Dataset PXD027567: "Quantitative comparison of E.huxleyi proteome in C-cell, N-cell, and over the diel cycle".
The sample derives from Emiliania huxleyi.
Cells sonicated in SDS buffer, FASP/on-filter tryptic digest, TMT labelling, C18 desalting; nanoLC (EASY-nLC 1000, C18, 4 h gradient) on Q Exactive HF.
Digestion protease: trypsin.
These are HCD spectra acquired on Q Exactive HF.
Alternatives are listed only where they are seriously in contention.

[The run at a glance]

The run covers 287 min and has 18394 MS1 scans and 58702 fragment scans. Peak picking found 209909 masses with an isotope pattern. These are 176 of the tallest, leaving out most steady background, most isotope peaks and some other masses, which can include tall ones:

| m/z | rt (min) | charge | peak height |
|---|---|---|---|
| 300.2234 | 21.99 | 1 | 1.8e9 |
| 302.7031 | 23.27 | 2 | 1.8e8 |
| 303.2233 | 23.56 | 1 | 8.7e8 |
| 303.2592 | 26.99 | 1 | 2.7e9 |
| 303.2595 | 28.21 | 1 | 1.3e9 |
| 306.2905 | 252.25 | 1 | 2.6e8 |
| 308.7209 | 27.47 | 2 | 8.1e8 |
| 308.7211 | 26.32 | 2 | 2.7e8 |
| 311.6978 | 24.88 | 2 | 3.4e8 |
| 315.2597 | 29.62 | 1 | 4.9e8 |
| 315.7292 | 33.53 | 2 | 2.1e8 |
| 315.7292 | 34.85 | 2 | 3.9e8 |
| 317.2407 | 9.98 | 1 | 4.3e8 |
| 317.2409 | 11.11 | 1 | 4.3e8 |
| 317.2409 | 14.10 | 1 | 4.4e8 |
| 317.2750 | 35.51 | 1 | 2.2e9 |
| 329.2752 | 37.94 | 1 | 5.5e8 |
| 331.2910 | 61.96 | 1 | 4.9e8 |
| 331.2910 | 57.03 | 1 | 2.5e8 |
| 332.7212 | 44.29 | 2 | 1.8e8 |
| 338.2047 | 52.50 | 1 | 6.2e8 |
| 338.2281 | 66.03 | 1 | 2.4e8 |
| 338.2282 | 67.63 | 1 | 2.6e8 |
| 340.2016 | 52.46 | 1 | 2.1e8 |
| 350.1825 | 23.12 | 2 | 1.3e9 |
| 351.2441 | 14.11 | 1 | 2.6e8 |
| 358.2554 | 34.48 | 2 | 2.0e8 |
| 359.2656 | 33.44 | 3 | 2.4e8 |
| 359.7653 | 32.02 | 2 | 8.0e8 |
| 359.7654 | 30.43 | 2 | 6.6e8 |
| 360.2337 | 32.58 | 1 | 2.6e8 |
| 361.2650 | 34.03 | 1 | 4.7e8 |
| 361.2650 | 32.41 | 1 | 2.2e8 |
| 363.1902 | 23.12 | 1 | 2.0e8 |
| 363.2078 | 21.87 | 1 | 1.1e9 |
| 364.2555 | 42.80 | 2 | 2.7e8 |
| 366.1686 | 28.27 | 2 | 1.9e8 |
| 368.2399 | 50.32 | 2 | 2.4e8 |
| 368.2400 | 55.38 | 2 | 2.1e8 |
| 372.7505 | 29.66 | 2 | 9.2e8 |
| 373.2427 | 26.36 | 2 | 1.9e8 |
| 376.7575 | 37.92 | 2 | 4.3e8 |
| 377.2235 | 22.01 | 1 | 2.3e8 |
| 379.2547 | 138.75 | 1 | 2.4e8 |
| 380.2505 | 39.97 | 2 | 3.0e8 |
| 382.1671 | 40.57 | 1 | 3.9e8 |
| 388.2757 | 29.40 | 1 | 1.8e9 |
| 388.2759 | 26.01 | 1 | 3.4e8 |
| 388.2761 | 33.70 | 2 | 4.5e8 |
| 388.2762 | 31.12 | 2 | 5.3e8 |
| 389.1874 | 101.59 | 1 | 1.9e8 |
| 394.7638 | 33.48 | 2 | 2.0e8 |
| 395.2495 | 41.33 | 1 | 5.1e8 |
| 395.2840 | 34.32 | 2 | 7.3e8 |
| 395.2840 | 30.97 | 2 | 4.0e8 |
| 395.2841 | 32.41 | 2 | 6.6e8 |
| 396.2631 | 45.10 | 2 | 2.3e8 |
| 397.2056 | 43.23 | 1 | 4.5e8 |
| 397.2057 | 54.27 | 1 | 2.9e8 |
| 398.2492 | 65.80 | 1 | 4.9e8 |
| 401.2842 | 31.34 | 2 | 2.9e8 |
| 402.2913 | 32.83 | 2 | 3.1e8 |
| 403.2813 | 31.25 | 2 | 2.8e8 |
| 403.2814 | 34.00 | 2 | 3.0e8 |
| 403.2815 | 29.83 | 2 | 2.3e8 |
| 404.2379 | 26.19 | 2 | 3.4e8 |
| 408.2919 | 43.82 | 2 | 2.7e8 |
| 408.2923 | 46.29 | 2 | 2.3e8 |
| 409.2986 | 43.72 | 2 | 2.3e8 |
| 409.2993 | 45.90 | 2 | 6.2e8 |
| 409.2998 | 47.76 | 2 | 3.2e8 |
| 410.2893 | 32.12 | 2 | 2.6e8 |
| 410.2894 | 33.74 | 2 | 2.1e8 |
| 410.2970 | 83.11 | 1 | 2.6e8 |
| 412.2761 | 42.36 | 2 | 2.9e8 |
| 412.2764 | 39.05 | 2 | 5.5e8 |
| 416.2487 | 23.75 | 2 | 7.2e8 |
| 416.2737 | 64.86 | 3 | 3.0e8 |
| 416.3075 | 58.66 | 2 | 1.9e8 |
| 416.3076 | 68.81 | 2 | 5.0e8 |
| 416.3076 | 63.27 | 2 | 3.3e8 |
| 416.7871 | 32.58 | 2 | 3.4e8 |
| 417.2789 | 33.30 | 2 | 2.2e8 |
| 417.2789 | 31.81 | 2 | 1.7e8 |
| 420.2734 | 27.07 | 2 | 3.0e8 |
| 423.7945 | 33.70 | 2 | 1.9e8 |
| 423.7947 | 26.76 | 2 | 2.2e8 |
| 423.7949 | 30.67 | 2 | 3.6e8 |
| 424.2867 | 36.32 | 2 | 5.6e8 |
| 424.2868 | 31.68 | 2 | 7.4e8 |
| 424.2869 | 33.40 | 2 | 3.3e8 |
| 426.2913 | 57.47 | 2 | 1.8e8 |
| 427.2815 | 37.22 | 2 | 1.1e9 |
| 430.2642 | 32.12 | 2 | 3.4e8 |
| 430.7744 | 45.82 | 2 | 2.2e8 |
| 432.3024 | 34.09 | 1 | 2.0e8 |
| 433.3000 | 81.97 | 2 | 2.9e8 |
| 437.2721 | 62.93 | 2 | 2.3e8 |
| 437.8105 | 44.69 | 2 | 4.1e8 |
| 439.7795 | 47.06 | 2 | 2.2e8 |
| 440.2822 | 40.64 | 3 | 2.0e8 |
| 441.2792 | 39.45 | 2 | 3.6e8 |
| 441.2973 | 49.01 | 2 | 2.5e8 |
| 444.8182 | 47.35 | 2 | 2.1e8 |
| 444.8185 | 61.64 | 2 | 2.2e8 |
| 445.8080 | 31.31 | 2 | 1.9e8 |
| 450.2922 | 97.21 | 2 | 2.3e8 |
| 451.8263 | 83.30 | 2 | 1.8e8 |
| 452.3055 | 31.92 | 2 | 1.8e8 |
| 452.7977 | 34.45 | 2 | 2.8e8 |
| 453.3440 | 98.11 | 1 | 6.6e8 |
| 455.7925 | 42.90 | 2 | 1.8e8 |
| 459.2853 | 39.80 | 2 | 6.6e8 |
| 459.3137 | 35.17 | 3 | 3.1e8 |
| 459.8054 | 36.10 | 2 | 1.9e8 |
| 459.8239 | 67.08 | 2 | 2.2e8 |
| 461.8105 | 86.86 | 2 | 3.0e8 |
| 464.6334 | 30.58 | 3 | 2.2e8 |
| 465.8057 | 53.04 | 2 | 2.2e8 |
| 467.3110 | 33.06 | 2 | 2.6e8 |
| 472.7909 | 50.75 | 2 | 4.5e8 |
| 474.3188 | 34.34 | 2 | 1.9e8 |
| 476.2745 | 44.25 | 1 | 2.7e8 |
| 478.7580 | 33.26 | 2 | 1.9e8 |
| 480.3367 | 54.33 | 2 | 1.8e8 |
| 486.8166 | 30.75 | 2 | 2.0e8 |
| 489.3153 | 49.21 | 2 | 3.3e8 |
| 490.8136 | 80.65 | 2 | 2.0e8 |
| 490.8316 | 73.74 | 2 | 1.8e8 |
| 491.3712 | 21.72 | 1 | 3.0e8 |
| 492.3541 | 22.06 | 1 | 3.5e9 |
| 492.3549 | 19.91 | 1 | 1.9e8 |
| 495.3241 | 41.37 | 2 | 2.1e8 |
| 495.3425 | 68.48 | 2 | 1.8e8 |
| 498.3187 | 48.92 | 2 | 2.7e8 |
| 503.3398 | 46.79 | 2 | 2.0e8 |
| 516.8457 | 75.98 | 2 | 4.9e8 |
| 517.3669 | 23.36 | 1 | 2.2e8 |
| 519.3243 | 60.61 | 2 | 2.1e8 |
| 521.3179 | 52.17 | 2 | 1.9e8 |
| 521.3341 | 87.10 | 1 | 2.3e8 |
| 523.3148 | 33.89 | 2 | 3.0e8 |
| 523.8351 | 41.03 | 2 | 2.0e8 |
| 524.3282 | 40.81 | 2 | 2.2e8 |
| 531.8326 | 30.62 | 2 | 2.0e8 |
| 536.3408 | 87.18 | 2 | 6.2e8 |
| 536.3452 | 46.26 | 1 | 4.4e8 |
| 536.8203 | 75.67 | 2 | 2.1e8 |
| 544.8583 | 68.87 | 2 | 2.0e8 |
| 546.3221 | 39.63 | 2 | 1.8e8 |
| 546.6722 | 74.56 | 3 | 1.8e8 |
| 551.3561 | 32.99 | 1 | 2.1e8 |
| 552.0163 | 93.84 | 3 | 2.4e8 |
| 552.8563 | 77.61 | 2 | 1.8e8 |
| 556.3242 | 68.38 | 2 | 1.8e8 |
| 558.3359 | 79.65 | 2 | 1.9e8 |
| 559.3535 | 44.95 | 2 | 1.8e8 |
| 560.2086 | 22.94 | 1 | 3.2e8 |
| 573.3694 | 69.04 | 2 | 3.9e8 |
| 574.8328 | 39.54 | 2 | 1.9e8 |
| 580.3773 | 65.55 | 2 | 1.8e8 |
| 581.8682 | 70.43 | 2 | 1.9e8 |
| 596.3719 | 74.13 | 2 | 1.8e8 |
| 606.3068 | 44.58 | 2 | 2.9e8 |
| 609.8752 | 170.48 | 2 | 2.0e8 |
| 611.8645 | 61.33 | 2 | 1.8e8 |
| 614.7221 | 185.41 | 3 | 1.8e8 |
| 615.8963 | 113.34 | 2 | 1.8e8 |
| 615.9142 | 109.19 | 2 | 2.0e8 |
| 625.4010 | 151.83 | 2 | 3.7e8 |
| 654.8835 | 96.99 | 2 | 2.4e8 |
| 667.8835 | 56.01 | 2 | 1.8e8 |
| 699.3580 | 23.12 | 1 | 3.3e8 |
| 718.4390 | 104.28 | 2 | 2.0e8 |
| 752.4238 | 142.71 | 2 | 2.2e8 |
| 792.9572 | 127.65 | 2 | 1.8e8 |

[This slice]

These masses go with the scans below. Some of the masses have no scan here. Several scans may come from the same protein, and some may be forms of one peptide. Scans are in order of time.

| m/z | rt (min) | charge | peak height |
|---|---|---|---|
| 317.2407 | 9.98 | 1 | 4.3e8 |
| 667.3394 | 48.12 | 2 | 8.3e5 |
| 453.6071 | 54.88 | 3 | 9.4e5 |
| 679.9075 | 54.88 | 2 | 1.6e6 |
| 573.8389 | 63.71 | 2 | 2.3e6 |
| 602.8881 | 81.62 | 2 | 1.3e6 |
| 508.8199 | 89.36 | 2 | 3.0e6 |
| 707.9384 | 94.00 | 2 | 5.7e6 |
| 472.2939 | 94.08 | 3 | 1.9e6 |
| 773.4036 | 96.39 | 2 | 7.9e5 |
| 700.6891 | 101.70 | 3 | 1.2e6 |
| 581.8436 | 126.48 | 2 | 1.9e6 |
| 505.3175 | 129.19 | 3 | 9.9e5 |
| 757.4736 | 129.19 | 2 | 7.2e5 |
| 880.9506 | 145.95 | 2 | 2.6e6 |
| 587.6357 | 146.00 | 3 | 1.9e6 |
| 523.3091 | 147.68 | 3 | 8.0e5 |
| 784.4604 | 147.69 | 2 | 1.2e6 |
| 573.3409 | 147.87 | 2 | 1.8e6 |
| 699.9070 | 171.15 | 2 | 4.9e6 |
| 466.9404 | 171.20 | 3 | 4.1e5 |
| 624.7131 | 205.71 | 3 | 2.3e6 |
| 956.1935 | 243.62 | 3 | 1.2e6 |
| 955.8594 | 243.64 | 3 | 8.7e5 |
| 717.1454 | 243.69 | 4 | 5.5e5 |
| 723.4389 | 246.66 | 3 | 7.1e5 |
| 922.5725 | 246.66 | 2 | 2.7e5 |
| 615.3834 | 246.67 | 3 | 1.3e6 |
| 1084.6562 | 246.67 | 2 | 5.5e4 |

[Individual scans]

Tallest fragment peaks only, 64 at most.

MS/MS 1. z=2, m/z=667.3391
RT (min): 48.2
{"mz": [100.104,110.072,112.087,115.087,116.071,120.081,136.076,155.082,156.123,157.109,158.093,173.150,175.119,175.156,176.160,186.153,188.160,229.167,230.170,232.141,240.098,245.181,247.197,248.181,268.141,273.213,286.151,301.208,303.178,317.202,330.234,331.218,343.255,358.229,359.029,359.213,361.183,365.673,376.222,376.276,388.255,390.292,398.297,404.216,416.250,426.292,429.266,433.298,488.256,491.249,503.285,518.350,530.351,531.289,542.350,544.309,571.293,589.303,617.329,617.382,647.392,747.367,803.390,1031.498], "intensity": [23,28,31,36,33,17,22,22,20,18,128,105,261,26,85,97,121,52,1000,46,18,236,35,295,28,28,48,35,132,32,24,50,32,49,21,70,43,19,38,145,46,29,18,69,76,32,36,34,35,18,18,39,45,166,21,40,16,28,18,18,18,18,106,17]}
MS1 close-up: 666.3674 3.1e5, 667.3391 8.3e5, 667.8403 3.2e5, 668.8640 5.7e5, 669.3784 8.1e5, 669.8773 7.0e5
Best match: [+229.1629]-WQSGDVEGAR
Est. probability: 0.98
Peak labels:
intact tag: 230.170
y1: 175.119
y5: 531.289
y3: 303.178
y1-NH3: 158.093
b5: 803.390
b1: 416.250
y3-NH3: 286.151
a1: 388.255
b2: 544.309
immonium R-NH3: 112.087
y1-H2O: 157.109
b7: 1031.498

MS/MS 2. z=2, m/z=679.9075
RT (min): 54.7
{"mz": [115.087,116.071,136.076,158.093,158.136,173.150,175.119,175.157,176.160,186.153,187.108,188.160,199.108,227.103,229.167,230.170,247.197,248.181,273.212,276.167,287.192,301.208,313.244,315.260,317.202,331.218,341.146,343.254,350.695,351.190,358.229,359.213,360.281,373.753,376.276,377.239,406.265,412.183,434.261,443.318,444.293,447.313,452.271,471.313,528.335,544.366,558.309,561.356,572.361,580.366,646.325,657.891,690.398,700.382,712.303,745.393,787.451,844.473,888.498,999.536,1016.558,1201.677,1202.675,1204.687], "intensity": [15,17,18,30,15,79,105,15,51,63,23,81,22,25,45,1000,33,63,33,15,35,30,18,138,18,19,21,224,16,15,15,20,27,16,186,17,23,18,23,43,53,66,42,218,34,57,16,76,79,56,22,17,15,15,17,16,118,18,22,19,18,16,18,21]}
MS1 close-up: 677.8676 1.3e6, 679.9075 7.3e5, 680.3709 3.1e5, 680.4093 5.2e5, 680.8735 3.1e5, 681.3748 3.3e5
Best match: [+229.1629]-LQTPENAK[+229.1629]
Est. probability: 0.99
Peak labels:
intact tag: 230.170
b1: 343.254
b2: 471.313
y1: 376.276
a1: 315.260
y5: 787.451
b3: 572.361
y3: 561.356
y2: 447.313
a3: 544.366
a2: 443.318
y6: 888.498
internal PEN: 341.146
y7-NH3: 999.536
y7: 1016.558
internal PENA: 412.183
y4: 690.398

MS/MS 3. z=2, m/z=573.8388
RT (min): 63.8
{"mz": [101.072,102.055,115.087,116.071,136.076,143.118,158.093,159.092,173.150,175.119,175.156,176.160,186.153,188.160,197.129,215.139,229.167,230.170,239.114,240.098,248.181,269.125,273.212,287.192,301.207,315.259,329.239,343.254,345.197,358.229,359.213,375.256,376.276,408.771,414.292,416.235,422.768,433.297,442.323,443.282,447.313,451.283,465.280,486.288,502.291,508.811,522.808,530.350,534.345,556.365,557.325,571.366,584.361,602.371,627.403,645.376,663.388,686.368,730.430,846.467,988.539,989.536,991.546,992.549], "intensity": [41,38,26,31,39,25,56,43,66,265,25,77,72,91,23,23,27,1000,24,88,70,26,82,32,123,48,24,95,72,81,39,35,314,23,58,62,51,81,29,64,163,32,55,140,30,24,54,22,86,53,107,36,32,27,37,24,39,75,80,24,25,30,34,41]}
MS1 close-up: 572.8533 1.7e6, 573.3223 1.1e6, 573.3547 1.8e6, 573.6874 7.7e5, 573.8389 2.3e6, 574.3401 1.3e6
Best match: [+229.1629]-ALSTAGLER
Est. probability: 0.70
Peak labels:
intact tag: 230.170
y1: 175.119
b1: 301.207
a1: 273.212
b6: 730.430
b2: 414.292
y1-NH3: 158.093
immonium E: 102.055
b4-H2O: 584.361
b4: 602.371
y8: 846.467
Looks chimeric with: [+229.1629]-QQAEQQLESAK[+229.1629] (3+), giving y1 376.276, y2 447.313, b2 486.288, y3 534.345, b3 557.325, y4 663.388, b4 686.368

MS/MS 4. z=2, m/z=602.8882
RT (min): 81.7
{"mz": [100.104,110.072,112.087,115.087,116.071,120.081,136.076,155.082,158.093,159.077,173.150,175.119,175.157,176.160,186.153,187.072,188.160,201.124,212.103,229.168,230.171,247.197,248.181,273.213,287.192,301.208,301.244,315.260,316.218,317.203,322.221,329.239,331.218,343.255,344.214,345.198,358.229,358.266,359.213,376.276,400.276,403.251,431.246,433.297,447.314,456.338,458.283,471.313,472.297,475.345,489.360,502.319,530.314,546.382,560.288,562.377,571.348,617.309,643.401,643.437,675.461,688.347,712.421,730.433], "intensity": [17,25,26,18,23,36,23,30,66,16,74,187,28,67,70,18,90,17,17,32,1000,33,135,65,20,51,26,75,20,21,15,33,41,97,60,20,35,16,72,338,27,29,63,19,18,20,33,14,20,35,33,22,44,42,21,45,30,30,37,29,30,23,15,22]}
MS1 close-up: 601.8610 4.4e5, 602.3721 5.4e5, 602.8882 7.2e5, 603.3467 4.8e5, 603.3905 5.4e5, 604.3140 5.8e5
Best match: [+229.1629]-NSVLSVK[+229.1629]
Est. probability: 0.80
Peak labels:
intact tag: 230.171
y1: 376.276
b2: 431.246
b1: 344.214
y3: 562.377
b3: 530.314
b4: 643.401
y2: 475.345
y4: 675.461
a2: 403.251
b5: 730.433
a3: 502.319
a1: 316.218
y1-H2O: 358.266
b5-H2O: 712.421

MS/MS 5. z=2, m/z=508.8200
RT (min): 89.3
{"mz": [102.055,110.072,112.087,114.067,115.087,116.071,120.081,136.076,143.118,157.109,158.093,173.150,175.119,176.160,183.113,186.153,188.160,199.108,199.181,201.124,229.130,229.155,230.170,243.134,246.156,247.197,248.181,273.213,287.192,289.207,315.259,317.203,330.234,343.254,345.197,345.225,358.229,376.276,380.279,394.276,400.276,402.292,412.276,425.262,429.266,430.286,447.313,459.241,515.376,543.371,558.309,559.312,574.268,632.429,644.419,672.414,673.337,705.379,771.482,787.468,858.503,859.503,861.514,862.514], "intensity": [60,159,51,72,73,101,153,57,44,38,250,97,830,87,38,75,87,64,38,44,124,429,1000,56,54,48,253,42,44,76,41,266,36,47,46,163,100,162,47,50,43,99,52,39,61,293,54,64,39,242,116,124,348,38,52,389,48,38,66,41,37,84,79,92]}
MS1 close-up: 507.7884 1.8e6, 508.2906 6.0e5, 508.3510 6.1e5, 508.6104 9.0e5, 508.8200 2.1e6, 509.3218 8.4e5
Best match: [+229.1629]-SLLEVAR
Est. probability: 0.99
Peak labels:
intact tag: 230.170
y1: 175.119
b4: 672.414
b2: 430.286
b1: 317.203
y1-NH3: 158.093
b3: 543.371
y3: 345.225
y2-NH3: 229.130
a2: 402.292
a1: 289.207
b5: 771.482
immonium E: 102.055
y2: 246.156
a4: 644.419
b2-H2O: 412.276
immonium R-NH3: 112.087
a3: 515.376
y1-H2O: 157.109

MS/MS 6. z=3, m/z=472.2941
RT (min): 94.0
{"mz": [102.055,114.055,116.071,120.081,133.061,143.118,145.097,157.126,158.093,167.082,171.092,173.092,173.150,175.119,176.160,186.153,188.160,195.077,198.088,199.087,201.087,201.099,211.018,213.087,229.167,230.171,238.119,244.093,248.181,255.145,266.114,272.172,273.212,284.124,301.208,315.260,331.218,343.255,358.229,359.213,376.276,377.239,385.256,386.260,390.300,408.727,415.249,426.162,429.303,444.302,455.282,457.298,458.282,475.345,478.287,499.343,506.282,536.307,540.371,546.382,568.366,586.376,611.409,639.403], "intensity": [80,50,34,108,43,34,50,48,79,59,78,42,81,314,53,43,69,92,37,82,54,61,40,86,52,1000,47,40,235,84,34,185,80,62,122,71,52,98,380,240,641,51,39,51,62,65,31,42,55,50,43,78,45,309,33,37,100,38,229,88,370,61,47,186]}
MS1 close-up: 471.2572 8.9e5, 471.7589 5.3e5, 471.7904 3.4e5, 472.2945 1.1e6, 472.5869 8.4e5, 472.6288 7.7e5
Best match: [+229.1629]-AGPLAETAVK[+229.1629]
Est. probability: 0.99
Peak labels:
intact tag: 230.171
y1: 376.276
b2: 358.229
b4: 568.366
y2: 475.345
a4: 540.371
b5: 639.403
b1: 301.208
y3: 546.382
a1: 273.212
immonium E: 102.055
a5: 611.409
b3: 455.282
y6-H2O^2: 415.249

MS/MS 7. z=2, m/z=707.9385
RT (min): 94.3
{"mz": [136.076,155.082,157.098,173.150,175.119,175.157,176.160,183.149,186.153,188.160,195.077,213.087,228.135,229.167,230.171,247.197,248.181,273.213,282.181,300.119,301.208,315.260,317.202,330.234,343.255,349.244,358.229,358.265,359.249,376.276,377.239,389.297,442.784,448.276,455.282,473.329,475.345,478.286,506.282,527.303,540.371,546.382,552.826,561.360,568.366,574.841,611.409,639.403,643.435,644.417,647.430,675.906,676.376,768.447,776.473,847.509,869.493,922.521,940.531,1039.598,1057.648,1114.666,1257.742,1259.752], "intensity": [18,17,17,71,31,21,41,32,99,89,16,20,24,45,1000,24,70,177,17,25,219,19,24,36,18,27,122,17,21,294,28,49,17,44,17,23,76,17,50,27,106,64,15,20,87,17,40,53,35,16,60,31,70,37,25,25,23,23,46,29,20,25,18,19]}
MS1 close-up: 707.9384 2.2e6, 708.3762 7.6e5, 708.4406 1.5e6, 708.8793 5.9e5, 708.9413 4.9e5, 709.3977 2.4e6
Same neutral mass as scan 6, at another charge and at about the same time. The peaks in common include scan 6's b1, b2, b3, b4, b5, y1, y2 and y3.
Best match: [+229.1629]-AGPLAETAVK[+229.1629]
Est. probability: 0.99
Peak labels:
intact tag: 230.171
y1: 376.276
b1: 301.208
a1: 273.213
b2: 358.229
a4: 540.371
b4: 568.366
y2: 475.345
y3: 546.382
y4: 647.430
b5: 639.403
b8: 940.531
a5: 611.409
b6: 768.447
a2: 330.234
b9: 1039.598
y6: 847.509
y5: 776.473
y9: 1114.666
b8-H2O: 922.521
b7: 869.493
y1-NH3: 359.249
y8: 1057.648
y1-H2O: 358.265
internal PLA: 282.181
b3: 455.282

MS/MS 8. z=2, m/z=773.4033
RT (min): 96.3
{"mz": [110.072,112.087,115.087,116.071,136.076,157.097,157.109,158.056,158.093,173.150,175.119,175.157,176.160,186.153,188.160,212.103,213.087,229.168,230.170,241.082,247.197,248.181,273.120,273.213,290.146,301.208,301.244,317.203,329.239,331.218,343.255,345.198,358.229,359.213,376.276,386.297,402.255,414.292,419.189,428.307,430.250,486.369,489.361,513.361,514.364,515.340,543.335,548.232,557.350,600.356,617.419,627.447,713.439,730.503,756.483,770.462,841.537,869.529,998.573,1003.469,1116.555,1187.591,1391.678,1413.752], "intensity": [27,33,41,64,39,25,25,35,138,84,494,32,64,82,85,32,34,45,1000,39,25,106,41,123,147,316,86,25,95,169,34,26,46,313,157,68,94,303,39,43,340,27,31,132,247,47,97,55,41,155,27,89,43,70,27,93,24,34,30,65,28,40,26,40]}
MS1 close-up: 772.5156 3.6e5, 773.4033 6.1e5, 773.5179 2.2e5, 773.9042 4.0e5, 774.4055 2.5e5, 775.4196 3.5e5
Best match: [+229.1629]-EAIGLGVEEEDR
Est. probability: 0.99
Peak labels:
intact tag: 230.170
y1: 175.119
b2: 430.250
b1: 359.213
a1: 331.218
b4: 600.356
y2: 290.146
y1-NH3: 158.093
b3: 543.335
a2: 402.255
b6: 770.462
y9: 1003.469
y4: 548.232
a3: 515.340
b5: 713.439
y2-NH3: 273.120
y11: 1187.591
y3: 419.189
b7: 869.529
immonium R-NH3: 112.087
b8: 998.573
y10: 1116.555
y1-H2O: 157.109
a7: 841.537

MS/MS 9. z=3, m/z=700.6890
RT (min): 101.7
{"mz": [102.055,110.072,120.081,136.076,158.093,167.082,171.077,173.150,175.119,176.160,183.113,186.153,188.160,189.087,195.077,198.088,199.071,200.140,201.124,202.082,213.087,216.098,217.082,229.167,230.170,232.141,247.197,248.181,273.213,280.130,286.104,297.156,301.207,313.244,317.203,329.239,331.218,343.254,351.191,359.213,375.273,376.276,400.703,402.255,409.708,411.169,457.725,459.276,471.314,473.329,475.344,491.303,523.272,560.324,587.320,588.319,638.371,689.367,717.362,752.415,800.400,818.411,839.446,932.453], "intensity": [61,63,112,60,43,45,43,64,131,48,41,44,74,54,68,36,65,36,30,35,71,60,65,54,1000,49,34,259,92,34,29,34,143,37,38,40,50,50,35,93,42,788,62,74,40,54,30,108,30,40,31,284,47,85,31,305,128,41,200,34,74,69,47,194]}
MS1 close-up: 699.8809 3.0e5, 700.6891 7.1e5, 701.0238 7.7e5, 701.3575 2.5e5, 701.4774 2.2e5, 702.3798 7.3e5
Best match: [+229.1629]-ATGEETNLSESNFDK[+229.1629]
Est. probability: 0.99
Peak labels:
intact tag: 230.170
y1: 376.276
b4: 588.319
y2: 491.303
b5: 717.362
b7: 932.453
b1: 301.207
y3: 638.371
immonium F: 120.081
b3: 459.276
a1: 273.213
a4: 560.324
b2: 402.255
b6-H2O: 800.400
b6: 818.411
internal SE: 217.082
internal SE-H2O: 199.071
immonium E: 102.055
internal TN: 216.098
internal SE-CO: 189.087
y5: 839.446
internal LS-H2O: 183.113
a5: 689.367
internal TN-H2O: 198.088
internal SN: 202.082
y4: 752.415
internal LS: 201.124

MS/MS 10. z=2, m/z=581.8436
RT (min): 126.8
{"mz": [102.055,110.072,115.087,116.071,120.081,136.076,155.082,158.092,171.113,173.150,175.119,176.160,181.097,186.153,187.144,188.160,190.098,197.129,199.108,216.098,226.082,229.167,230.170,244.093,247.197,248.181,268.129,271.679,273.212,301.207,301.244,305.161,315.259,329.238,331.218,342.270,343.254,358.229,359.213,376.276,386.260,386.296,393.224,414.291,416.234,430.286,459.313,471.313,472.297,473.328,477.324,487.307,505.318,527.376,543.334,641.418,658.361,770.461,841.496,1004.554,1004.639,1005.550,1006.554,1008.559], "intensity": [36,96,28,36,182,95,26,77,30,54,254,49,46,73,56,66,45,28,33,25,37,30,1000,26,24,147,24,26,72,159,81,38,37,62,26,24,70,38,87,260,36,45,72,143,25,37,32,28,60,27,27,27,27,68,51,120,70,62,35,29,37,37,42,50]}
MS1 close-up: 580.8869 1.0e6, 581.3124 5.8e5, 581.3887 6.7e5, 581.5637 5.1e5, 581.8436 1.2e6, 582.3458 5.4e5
Best match: [+229.1629]-AILNEAFR
Est. probability: 0.99
Peak labels:
intact tag: 230.170
y1: 175.119
immonium F: 120.081
b1: 301.207
b2: 414.291
b4: 641.418
y1-NH3: 158.092
a1: 273.212
y3: 393.224
b3: 527.376
b5: 770.461
a2: 386.296
y2-NH3: 305.161
immonium E: 102.055
b6: 841.496

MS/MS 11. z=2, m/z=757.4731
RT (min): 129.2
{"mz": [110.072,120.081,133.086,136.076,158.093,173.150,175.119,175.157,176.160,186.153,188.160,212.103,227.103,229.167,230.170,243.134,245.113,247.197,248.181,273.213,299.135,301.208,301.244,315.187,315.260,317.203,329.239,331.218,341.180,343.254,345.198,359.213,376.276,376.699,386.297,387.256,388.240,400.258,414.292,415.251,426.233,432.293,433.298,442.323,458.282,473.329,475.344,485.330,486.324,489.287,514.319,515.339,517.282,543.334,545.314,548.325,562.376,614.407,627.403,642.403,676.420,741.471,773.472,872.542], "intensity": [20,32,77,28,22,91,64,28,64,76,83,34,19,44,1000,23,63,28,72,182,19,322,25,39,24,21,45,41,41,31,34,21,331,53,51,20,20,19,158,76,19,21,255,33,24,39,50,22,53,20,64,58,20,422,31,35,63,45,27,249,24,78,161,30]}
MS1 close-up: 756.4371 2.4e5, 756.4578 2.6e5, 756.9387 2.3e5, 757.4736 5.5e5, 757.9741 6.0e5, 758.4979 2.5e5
Best match: [+229.1629]-ALEVVPNSVK[+229.1629]
Est. probability: 0.99
Peak labels:
intact tag: 230.170
b3: 543.334
y1: 376.276
b1: 301.208
b4: 642.403
a1: 273.213
y5: 773.472
b2: 414.292
b5: 741.471
y3: 562.376
a3: 515.339
a2: 386.297
y2: 475.344
a4: 614.407
internal PN: 212.103
y6: 872.542
y4: 676.420
internal LE: 243.134
internal PNS: 299.135

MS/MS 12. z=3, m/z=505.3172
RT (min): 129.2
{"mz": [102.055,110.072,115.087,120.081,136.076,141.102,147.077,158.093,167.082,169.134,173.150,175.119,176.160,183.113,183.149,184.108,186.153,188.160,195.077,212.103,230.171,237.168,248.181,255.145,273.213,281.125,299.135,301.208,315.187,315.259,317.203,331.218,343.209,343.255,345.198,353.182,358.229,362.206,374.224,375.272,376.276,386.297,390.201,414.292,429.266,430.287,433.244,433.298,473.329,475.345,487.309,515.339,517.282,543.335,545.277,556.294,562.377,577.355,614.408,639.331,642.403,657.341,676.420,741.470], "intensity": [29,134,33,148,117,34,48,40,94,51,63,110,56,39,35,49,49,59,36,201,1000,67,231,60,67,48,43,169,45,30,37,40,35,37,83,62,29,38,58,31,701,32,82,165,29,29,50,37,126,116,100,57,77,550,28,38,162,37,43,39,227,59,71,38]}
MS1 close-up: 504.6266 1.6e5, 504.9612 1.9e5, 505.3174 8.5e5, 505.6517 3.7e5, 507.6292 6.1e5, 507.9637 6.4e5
Same neutral mass as scan 11, in a different charge state and at about the same time. The peaks in common include scan 11's b2, b3, b4, b5, y1, y2, y3 and y4.
Best match: [+229.1629]-ALEVVPNSVK[+229.1629]
Est. probability: 0.99
Peak labels:
intact tag: 230.171
y1: 376.276
b3: 543.335
b4: 642.403
b1: 301.208
b2: 414.292
y3: 562.377
y2: 475.345
y4: 676.420
a1: 273.213
a3: 515.339
internal PNS-H2O: 281.125
a4: 614.408
internal PNS: 299.135
b5: 741.470
a2: 386.297
immonium E: 102.055

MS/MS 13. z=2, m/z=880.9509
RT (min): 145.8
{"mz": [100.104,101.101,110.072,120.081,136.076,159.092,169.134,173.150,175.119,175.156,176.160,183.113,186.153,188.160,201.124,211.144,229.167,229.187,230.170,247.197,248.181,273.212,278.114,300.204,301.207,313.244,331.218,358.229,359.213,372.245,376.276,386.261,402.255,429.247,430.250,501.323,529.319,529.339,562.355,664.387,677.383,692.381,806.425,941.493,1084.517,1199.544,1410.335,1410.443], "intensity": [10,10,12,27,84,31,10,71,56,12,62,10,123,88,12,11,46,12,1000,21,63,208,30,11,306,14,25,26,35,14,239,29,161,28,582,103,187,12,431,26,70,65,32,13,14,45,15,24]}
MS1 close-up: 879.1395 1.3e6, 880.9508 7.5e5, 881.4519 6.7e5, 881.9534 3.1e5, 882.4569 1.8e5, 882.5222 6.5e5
Best match: [+229.1629]-AEVYNYDDWK[+229.1629]
Est. probability: 0.99
Peak labels:
intact tag: 230.170
b2: 430.250
y2: 562.355
b1: 301.207
y1: 376.276
a1: 273.212
b3: 529.319
a2: 402.255
a3: 501.323
immonium Y: 136.076
y3: 677.383
b4: 692.381
b8: 1199.544
b5: 806.425
immonium W: 159.092
internal YN: 278.114
a4: 664.387
b7: 1084.517

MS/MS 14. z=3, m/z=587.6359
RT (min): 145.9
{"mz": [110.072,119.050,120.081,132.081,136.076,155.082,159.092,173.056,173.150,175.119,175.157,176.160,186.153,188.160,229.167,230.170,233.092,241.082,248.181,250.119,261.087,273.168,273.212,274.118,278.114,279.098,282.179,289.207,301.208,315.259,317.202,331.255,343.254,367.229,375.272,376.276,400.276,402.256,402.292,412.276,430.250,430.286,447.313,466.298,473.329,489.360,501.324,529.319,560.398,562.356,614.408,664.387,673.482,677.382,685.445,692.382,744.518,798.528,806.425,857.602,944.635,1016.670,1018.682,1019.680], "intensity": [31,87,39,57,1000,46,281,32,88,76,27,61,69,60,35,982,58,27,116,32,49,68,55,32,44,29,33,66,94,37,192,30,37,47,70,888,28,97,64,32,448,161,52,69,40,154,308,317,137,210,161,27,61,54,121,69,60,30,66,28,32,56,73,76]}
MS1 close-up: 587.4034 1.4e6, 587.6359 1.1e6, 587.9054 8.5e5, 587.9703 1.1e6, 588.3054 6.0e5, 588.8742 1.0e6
The same neutral mass as scan 13, in a different charge state and at about the same time. The peaks in common include scan 13's b1, b2, b3, b4, b5, y1, y2 and y3.
Best match: [+229.1629]-AEVYNYDDWK[+229.1629]
Est. probability: 0.99
Peak labels:
immonium Y: 136.076
intact tag: 230.170
y1: 376.276
b2: 430.250
b3: 529.319
a3: 501.324
immonium W: 159.092
y2: 562.356
a2: 402.256
b1: 301.208
b4: 692.382
y2-NH3^2: 273.168
b5: 806.425
a1: 273.212
y3: 677.382
internal YN: 278.114
internal YN-CO: 250.119
internal YD: 279.098
a4: 664.387

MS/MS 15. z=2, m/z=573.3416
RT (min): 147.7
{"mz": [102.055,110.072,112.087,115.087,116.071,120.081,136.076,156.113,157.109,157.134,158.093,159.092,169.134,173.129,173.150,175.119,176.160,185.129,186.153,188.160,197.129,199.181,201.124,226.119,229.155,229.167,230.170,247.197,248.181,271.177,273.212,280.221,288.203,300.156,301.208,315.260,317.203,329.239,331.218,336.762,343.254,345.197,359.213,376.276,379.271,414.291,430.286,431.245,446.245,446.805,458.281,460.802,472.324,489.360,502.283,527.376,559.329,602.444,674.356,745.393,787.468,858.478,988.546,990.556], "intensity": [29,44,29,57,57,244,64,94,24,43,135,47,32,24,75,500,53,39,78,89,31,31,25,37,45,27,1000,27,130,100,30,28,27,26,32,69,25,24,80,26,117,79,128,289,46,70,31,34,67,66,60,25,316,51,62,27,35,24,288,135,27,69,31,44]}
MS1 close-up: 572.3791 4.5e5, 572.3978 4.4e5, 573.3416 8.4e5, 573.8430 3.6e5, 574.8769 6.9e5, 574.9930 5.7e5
Best match: [+229.1629]-ESLDALLR
Est. probability: 0.99
Peak labels:
intact tag: 230.170
y1: 175.119
y4: 472.324
b4: 674.356
b5: 745.393
y1-NH3: 158.093
b1: 359.213
y2-NH3: 271.177
a1: 331.218
b6: 858.478
b2: 446.245
b3: 559.329
immonium R-NH3: 112.087
immonium E: 102.055
y2: 288.203
y7: 787.468
internal LDA: 300.156
y1-H2O: 157.109

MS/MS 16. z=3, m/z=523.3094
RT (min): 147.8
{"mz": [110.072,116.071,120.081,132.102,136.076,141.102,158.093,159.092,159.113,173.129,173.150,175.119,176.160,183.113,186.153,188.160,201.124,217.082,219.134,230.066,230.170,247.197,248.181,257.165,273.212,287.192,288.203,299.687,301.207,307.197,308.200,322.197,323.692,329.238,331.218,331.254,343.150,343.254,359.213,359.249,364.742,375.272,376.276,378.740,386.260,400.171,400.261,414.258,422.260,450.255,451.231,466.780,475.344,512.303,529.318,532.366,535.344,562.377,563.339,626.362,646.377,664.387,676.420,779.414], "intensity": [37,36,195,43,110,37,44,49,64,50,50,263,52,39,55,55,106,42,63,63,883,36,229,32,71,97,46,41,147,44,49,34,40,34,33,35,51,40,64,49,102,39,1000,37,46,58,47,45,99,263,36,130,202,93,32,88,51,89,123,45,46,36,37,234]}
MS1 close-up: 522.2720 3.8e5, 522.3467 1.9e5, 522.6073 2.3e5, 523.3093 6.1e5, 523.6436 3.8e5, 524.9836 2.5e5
Best match: [+229.1629]-GYLTDLNSVK[+229.1629]
Est. probability: 0.99
Peak labels:
y1: 376.276
intact tag: 230.170
b2: 450.255
b5: 779.414
y2: 475.344
b3: 563.339
immonium Y: 136.076
a2: 422.260
b1: 287.192
y3: 562.377
a3: 535.344
y1-NH3: 359.249
b4-H2O: 646.377
y4: 676.420
b4: 664.387

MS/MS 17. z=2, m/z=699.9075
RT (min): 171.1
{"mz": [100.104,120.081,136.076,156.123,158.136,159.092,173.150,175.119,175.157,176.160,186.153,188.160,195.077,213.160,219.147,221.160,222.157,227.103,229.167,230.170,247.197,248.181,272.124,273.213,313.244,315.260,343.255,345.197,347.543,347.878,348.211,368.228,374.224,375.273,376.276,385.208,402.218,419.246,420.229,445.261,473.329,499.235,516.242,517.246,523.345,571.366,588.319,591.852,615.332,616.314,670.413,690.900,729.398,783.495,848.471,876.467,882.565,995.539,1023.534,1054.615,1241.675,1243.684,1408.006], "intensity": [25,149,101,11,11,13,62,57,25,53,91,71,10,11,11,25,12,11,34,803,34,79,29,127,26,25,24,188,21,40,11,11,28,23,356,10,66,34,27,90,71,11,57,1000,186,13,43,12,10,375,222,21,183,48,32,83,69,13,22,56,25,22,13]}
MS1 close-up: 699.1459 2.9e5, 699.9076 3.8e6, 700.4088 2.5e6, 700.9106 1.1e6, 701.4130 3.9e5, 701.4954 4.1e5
Best match: [+229.1629]-DGDVIFFK[+229.1629]
Est. probability: 0.99
Peak labels:
b3: 517.246
intact tag: 230.170
b4: 616.314
y1: 376.276
y3: 670.413
b1: 345.197
y2: 523.345
b5: 729.398
immonium F: 120.081
b6: 876.467
y5: 882.565
b2: 402.218
y7: 1054.615
y4: 783.495
a4: 588.319
a6: 848.471
internal GDV: 272.124
a2: 374.224
b7: 1023.534
prec-H2O^2: 690.900
a7: 995.539
b3-H2O: 499.235
internal VI: 213.160
internal GDVI: 385.208

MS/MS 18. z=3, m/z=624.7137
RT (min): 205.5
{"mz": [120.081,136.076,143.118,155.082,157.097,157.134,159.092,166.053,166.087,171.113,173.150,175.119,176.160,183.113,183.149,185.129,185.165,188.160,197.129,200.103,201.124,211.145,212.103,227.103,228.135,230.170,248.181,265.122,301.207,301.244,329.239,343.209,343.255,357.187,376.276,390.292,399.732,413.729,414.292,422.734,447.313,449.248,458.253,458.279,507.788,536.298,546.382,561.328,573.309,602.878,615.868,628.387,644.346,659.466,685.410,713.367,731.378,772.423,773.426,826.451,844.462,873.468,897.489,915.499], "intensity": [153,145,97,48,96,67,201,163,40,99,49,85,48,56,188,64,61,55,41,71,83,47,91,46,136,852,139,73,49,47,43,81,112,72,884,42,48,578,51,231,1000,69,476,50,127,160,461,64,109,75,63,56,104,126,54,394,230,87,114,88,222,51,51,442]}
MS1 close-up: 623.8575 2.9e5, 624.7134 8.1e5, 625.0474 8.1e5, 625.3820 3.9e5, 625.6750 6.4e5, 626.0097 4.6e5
Best match: [+229.1629]-LDDASLAVGAALVAK[+229.1629]
Est. probability: 0.99
Peak labels:
y2: 447.313
y1: 376.276
intact tag: 230.170
y3: 546.382
b7: 915.499
b5-H2O: 713.367
b5: 731.378
b6: 844.462
internal AVG: 228.135
y4: 659.466
b1: 343.255
b3: 573.309
b4: 644.346
internal AV: 171.113
internal AV-CO: 143.118
internal VG: 157.097
b6-H2O: 826.451
internal SL: 201.124
internal GAA: 200.103
internal LA-CO: 157.134
internal LA: 185.129
internal SL-H2O: 183.113
b7-H2O: 897.489
b2: 458.279

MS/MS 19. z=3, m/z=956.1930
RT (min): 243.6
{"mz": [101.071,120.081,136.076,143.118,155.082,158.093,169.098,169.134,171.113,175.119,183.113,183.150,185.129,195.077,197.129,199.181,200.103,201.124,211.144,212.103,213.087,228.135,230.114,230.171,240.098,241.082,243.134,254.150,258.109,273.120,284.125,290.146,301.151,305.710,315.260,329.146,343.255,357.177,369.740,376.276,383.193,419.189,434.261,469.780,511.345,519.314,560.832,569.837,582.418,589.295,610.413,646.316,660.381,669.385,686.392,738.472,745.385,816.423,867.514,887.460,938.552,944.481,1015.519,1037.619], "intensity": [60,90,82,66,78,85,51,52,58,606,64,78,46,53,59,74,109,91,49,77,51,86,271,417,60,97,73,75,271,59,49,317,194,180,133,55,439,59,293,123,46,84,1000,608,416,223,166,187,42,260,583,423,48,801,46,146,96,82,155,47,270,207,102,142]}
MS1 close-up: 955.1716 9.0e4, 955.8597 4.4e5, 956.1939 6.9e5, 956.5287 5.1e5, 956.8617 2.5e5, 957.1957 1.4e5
Best match: [+229.1629]-IPAVQEAVTQALLESAAGAAVGGLEDR picked at isotope +1
Est. probability: 0.99
Peak labels:
y1: 175.119
b4: 610.413
b1: 343.255
y6: 646.316
intact tag: 230.171
b3: 511.345
y2: 290.146
internal QE: 258.109
internal TQ: 230.114
b7: 938.552
y5: 589.295
y10: 944.481
internal TQA: 301.151
b6: 867.514
b5: 738.472
b8: 1037.619
a1: 315.260
internal QA: 200.103
y11: 1015.519
y7: 745.385
internal VT: 201.124
internal VQ: 228.135
y1-NH3: 158.093
y3: 419.189
y8: 816.423
internal TQ-H2O: 212.103
internal LE: 243.134
internal AV-CO: 143.118
internal VT-H2O: 183.113
immonium Q: 101.071
internal QE-H2O: 240.098
internal VQE: 357.177
y2-NH3: 273.120
internal AV: 171.113
internal QEA: 329.146
internal PA: 169.098
y9: 887.460
internal AL: 185.129
a4: 582.418

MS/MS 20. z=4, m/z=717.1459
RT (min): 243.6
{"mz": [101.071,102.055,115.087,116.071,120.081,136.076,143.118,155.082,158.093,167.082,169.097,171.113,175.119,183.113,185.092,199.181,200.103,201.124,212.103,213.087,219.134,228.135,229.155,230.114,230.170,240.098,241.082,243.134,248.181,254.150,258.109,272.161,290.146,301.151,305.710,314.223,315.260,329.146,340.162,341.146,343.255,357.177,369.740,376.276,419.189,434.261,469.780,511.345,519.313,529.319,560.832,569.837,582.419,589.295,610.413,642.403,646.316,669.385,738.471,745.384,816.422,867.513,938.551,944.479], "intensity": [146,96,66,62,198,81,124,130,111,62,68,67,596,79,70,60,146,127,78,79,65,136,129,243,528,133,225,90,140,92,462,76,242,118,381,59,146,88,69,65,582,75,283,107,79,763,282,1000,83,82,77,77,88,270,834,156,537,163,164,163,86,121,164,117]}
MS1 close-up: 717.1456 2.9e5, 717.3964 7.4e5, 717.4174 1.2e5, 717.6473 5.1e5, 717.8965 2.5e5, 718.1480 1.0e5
Best match: [+229.1629]-IPAVQEAVTQALLESAAGAAVGGLEDR
Est. probability: 0.99
Peak labels:
b3: 511.345
b4: 610.413
y1: 175.119
b1: 343.255
y6: 646.316
intact tag: 230.170
internal QE: 258.109
y5: 589.295
internal TQ: 230.114
y2: 290.146
b5: 738.471
b7: 938.551
y7: 745.384
internal QA: 200.103
a1: 315.260
immonium Q: 101.071
internal VQ: 228.135
internal QE-H2O: 240.098
internal VT: 201.124
internal AV-CO: 143.118
b6: 867.513
internal TQA: 301.151
y10: 944.479
y1-NH3: 158.093
immonium E: 102.055
internal AVT-H2O: 254.150
internal LE: 243.134
internal QEA: 329.146
a4: 582.419
y8: 816.422
internal VT-H2O: 183.113
y3: 419.189
internal TQ-H2O: 212.103
internal AVT: 272.161
internal VQE: 357.177
internal PA: 169.097
internal AV: 171.113

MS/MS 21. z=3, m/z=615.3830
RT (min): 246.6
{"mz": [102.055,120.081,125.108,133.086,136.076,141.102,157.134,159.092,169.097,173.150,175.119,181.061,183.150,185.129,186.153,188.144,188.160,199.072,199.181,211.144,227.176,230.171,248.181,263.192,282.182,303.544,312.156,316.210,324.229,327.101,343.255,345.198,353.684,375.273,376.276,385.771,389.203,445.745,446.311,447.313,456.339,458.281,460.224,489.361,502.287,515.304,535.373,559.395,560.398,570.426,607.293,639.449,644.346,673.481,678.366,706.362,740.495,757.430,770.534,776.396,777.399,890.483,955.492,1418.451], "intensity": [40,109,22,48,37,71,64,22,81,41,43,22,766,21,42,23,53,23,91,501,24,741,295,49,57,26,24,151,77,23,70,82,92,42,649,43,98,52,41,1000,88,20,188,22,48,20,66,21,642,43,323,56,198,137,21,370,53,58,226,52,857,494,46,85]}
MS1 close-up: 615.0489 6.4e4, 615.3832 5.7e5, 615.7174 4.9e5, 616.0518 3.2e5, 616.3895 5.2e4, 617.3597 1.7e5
Best match: [+229.1629]-DDFVALLAPLLAK[+229.1629]
Est. probability: 0.99
Peak labels:
y2: 447.313
b5: 777.399
internal PL-CO: 183.150
intact tag: 230.171
y1: 376.276
y3: 560.398
internal PL: 211.144
b6: 890.483
b4: 706.362
b3: 607.293
y5: 770.534
b2: 460.224
y4: 673.481
immonium F: 120.081
internal LL-CO: 199.181
b1: 345.198
internal AP: 169.097
internal PLL: 324.229
internal AP-CO: 141.102
internal AL-CO: 157.134
internal LAP: 282.182
y5^2: 385.771
internal LL: 227.176
a4: 678.366
internal AL: 185.129

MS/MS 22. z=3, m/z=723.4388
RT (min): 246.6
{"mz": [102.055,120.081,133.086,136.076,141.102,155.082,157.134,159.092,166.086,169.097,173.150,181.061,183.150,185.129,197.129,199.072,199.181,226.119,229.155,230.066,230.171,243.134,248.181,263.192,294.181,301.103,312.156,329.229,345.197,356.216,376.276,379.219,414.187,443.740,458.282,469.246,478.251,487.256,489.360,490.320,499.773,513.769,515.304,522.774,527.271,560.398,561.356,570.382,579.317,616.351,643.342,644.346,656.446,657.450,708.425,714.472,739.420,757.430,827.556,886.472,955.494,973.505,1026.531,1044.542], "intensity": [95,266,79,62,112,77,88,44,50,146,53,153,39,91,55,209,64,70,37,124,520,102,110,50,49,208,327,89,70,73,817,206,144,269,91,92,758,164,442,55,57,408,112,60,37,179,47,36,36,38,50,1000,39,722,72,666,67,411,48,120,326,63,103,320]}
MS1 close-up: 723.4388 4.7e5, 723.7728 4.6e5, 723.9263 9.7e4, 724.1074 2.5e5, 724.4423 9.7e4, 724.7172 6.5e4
Best match: [+229.1629]-DLGELESALALLGPALK[+229.1629]
Est. probability: 0.99
Peak labels:
b4: 644.346
y1: 376.276
y4: 657.450
y5: 714.472
intact tag: 230.171
y2: 489.360
b5: 757.430
b7-H2O: 955.494
b8: 1044.542
y3: 560.398
internal PA: 169.097
b6: 886.472
internal PA-CO: 141.102
b3: 515.304
b8-H2O: 1026.531
internal EL: 243.134
immonium E: 102.055
b2: 458.282
internal AL: 185.129
y4^2: 329.229
internal AL-CO: 157.134
internal GP: 155.082
b1: 345.197
internal GPA: 226.119
b5-H2O: 739.420
b7: 973.505
y6: 827.556
a4: 616.351

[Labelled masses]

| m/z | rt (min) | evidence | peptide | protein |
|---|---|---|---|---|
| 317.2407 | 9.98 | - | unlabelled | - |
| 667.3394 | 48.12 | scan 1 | [+229.1629]-WQSGDVEGAR | PRP1 splicing factor N-terminal domain-containing protein (R1E6U8) |
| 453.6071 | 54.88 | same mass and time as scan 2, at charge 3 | [+229.1629]-LQTPENAK[+229.1629] | PRP1 splicing factor N-terminal domain-containing protein (R1E6U8) |
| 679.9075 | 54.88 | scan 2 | [+229.1629]-LQTPENAK[+229.1629] | PRP1 splicing factor N-terminal domain-containing protein (R1E6U8) |
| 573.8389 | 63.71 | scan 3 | [+229.1629]-ALSTAGLER (uncertain) | Uncharacterized protein (A0A7S3T3V7), if the peptide is right |
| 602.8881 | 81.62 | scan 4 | [+229.1629]-NSVLSVK[+229.1629] (uncertain) | PRP1 splicing factor N-terminal domain-containing protein (R1E6U8), if the peptide is right |
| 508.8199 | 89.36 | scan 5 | [+229.1629]-SLLEVAR | PRP1 splicing factor N-terminal domain-containing protein (R1E6U8) |
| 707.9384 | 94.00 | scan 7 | [+229.1629]-AGPLAETAVK[+229.1629] | Obg-like ATPase homolog (A0A7S3TU87) |
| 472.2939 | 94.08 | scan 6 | [+229.1629]-AGPLAETAVK[+229.1629] | Obg-like ATPase homolog (A0A7S3TU87) |
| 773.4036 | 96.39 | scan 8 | [+229.1629]-EAIGLGVEEEDR | PRP1 splicing factor N-terminal domain-containing protein (R1E6U8) |
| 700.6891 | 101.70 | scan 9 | [+229.1629]-ATGEETNLSESNFDK[+229.1629] | PRP1 splicing factor N-terminal domain-containing protein (R1E6U8) |
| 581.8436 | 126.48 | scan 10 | [+229.1629]-AILNEAFR | PRP1 splicing factor N-terminal domain-containing protein (R1E6U8) |
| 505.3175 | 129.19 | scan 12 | [+229.1629]-ALEVVPNSVK[+229.1629] | PRP1 splicing factor N-terminal domain-containing protein (R1E6U8) |
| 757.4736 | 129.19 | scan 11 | [+229.1629]-ALEVVPNSVK[+229.1629] | PRP1 splicing factor N-terminal domain-containing protein (R1E6U8) |
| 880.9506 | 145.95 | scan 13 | [+229.1629]-AEVYNYDDWK[+229.1629] | Obg-like ATPase homolog (A0A7S3TU87) |
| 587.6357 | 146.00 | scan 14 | [+229.1629]-AEVYNYDDWK[+229.1629] | Obg-like ATPase homolog (A0A7S3TU87) |
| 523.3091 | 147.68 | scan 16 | [+229.1629]-GYLTDLNSVK[+229.1629] | PRP1 splicing factor N-terminal domain-containing protein (R1E6U8) |
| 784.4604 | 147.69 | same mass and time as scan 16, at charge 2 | [+229.1629]-GYLTDLNSVK[+229.1629] | PRP1 splicing factor N-terminal domain-containing protein (R1E6U8) |
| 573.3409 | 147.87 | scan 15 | [+229.1629]-ESLDALLR | PRP1 splicing factor N-terminal domain-containing protein (R1E6U8) |
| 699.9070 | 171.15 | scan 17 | [+229.1629]-DGDVIFFK[+229.1629] | Obg-like ATPase homolog (A0A7S3TU87) |
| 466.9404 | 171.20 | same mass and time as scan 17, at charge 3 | [+229.1629]-DGDVIFFK[+229.1629] | Obg-like ATPase homolog (A0A7S3TU87) |
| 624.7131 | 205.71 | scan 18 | [+229.1629]-LDDASLAVGAALVAK[+229.1629] | Uncharacterized protein (A0A7S3T3V7) |
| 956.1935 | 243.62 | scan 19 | [+229.1629]-IPAVQEAVTQALLESAAGAAVGGLEDR picked at isotope +1 | Uncharacterized protein (A0A7S3T3V7) |
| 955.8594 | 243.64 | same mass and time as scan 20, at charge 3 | [+229.1629]-IPAVQEAVTQALLESAAGAAVGGLEDR | Uncharacterized protein (A0A7S3T3V7) |
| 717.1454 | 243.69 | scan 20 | [+229.1629]-IPAVQEAVTQALLESAAGAAVGGLEDR | Uncharacterized protein (A0A7S3T3V7) |
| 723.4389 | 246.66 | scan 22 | [+229.1629]-DLGELESALALLGPALK[+229.1629] | PRP1 splicing factor N-terminal domain-containing protein (R1E6U8) |
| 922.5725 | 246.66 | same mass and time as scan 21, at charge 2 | [+229.1629]-DDFVALLAPLLAK[+229.1629] | Uncharacterized protein (A0A7S3T3V7) |
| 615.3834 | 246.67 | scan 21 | [+229.1629]-DDFVALLAPLLAK[+229.1629] | Uncharacterized protein (A0A7S3T3V7) |
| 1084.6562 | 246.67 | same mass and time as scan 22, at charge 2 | [+229.1629]-DLGELESALALLGPALK[+229.1629] | PRP1 splicing factor N-terminal domain-containing protein (R1E6U8) |

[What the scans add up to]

- Scans 1, 2, 5, 8, 9, 10, 11, 12, 15, 16 and 22: 10 peptides of PRP1 splicing factor N-terminal domain-containing protein (EMIHUDRAFT_419034, R1E6U8). These scans cover residues 42-56, 249-258, 329-336, 373-382, 505-516, 568-575, 596-613, 664-680 and 741-747 of its 940 residues. Scan 4 may belong here too.
- Scans 6, 7, 13, 14 and 17: 3 peptides of Obg-like ATPase homolog (EHUX00137_LOCUS44327, A0A7S3TU87). These scans cover residues 346-355, 366-375 and 391-398 of its 407 residues.
- Scans 18, 19, 20 and 21: 3 peptides of Uncharacterized protein (EHUX00137_LOCUS31791, A0A7S3T3V7). These scans cover residues 311-323, 352-378 and 384-398 of its 428 residues. Scan 3 may belong here too.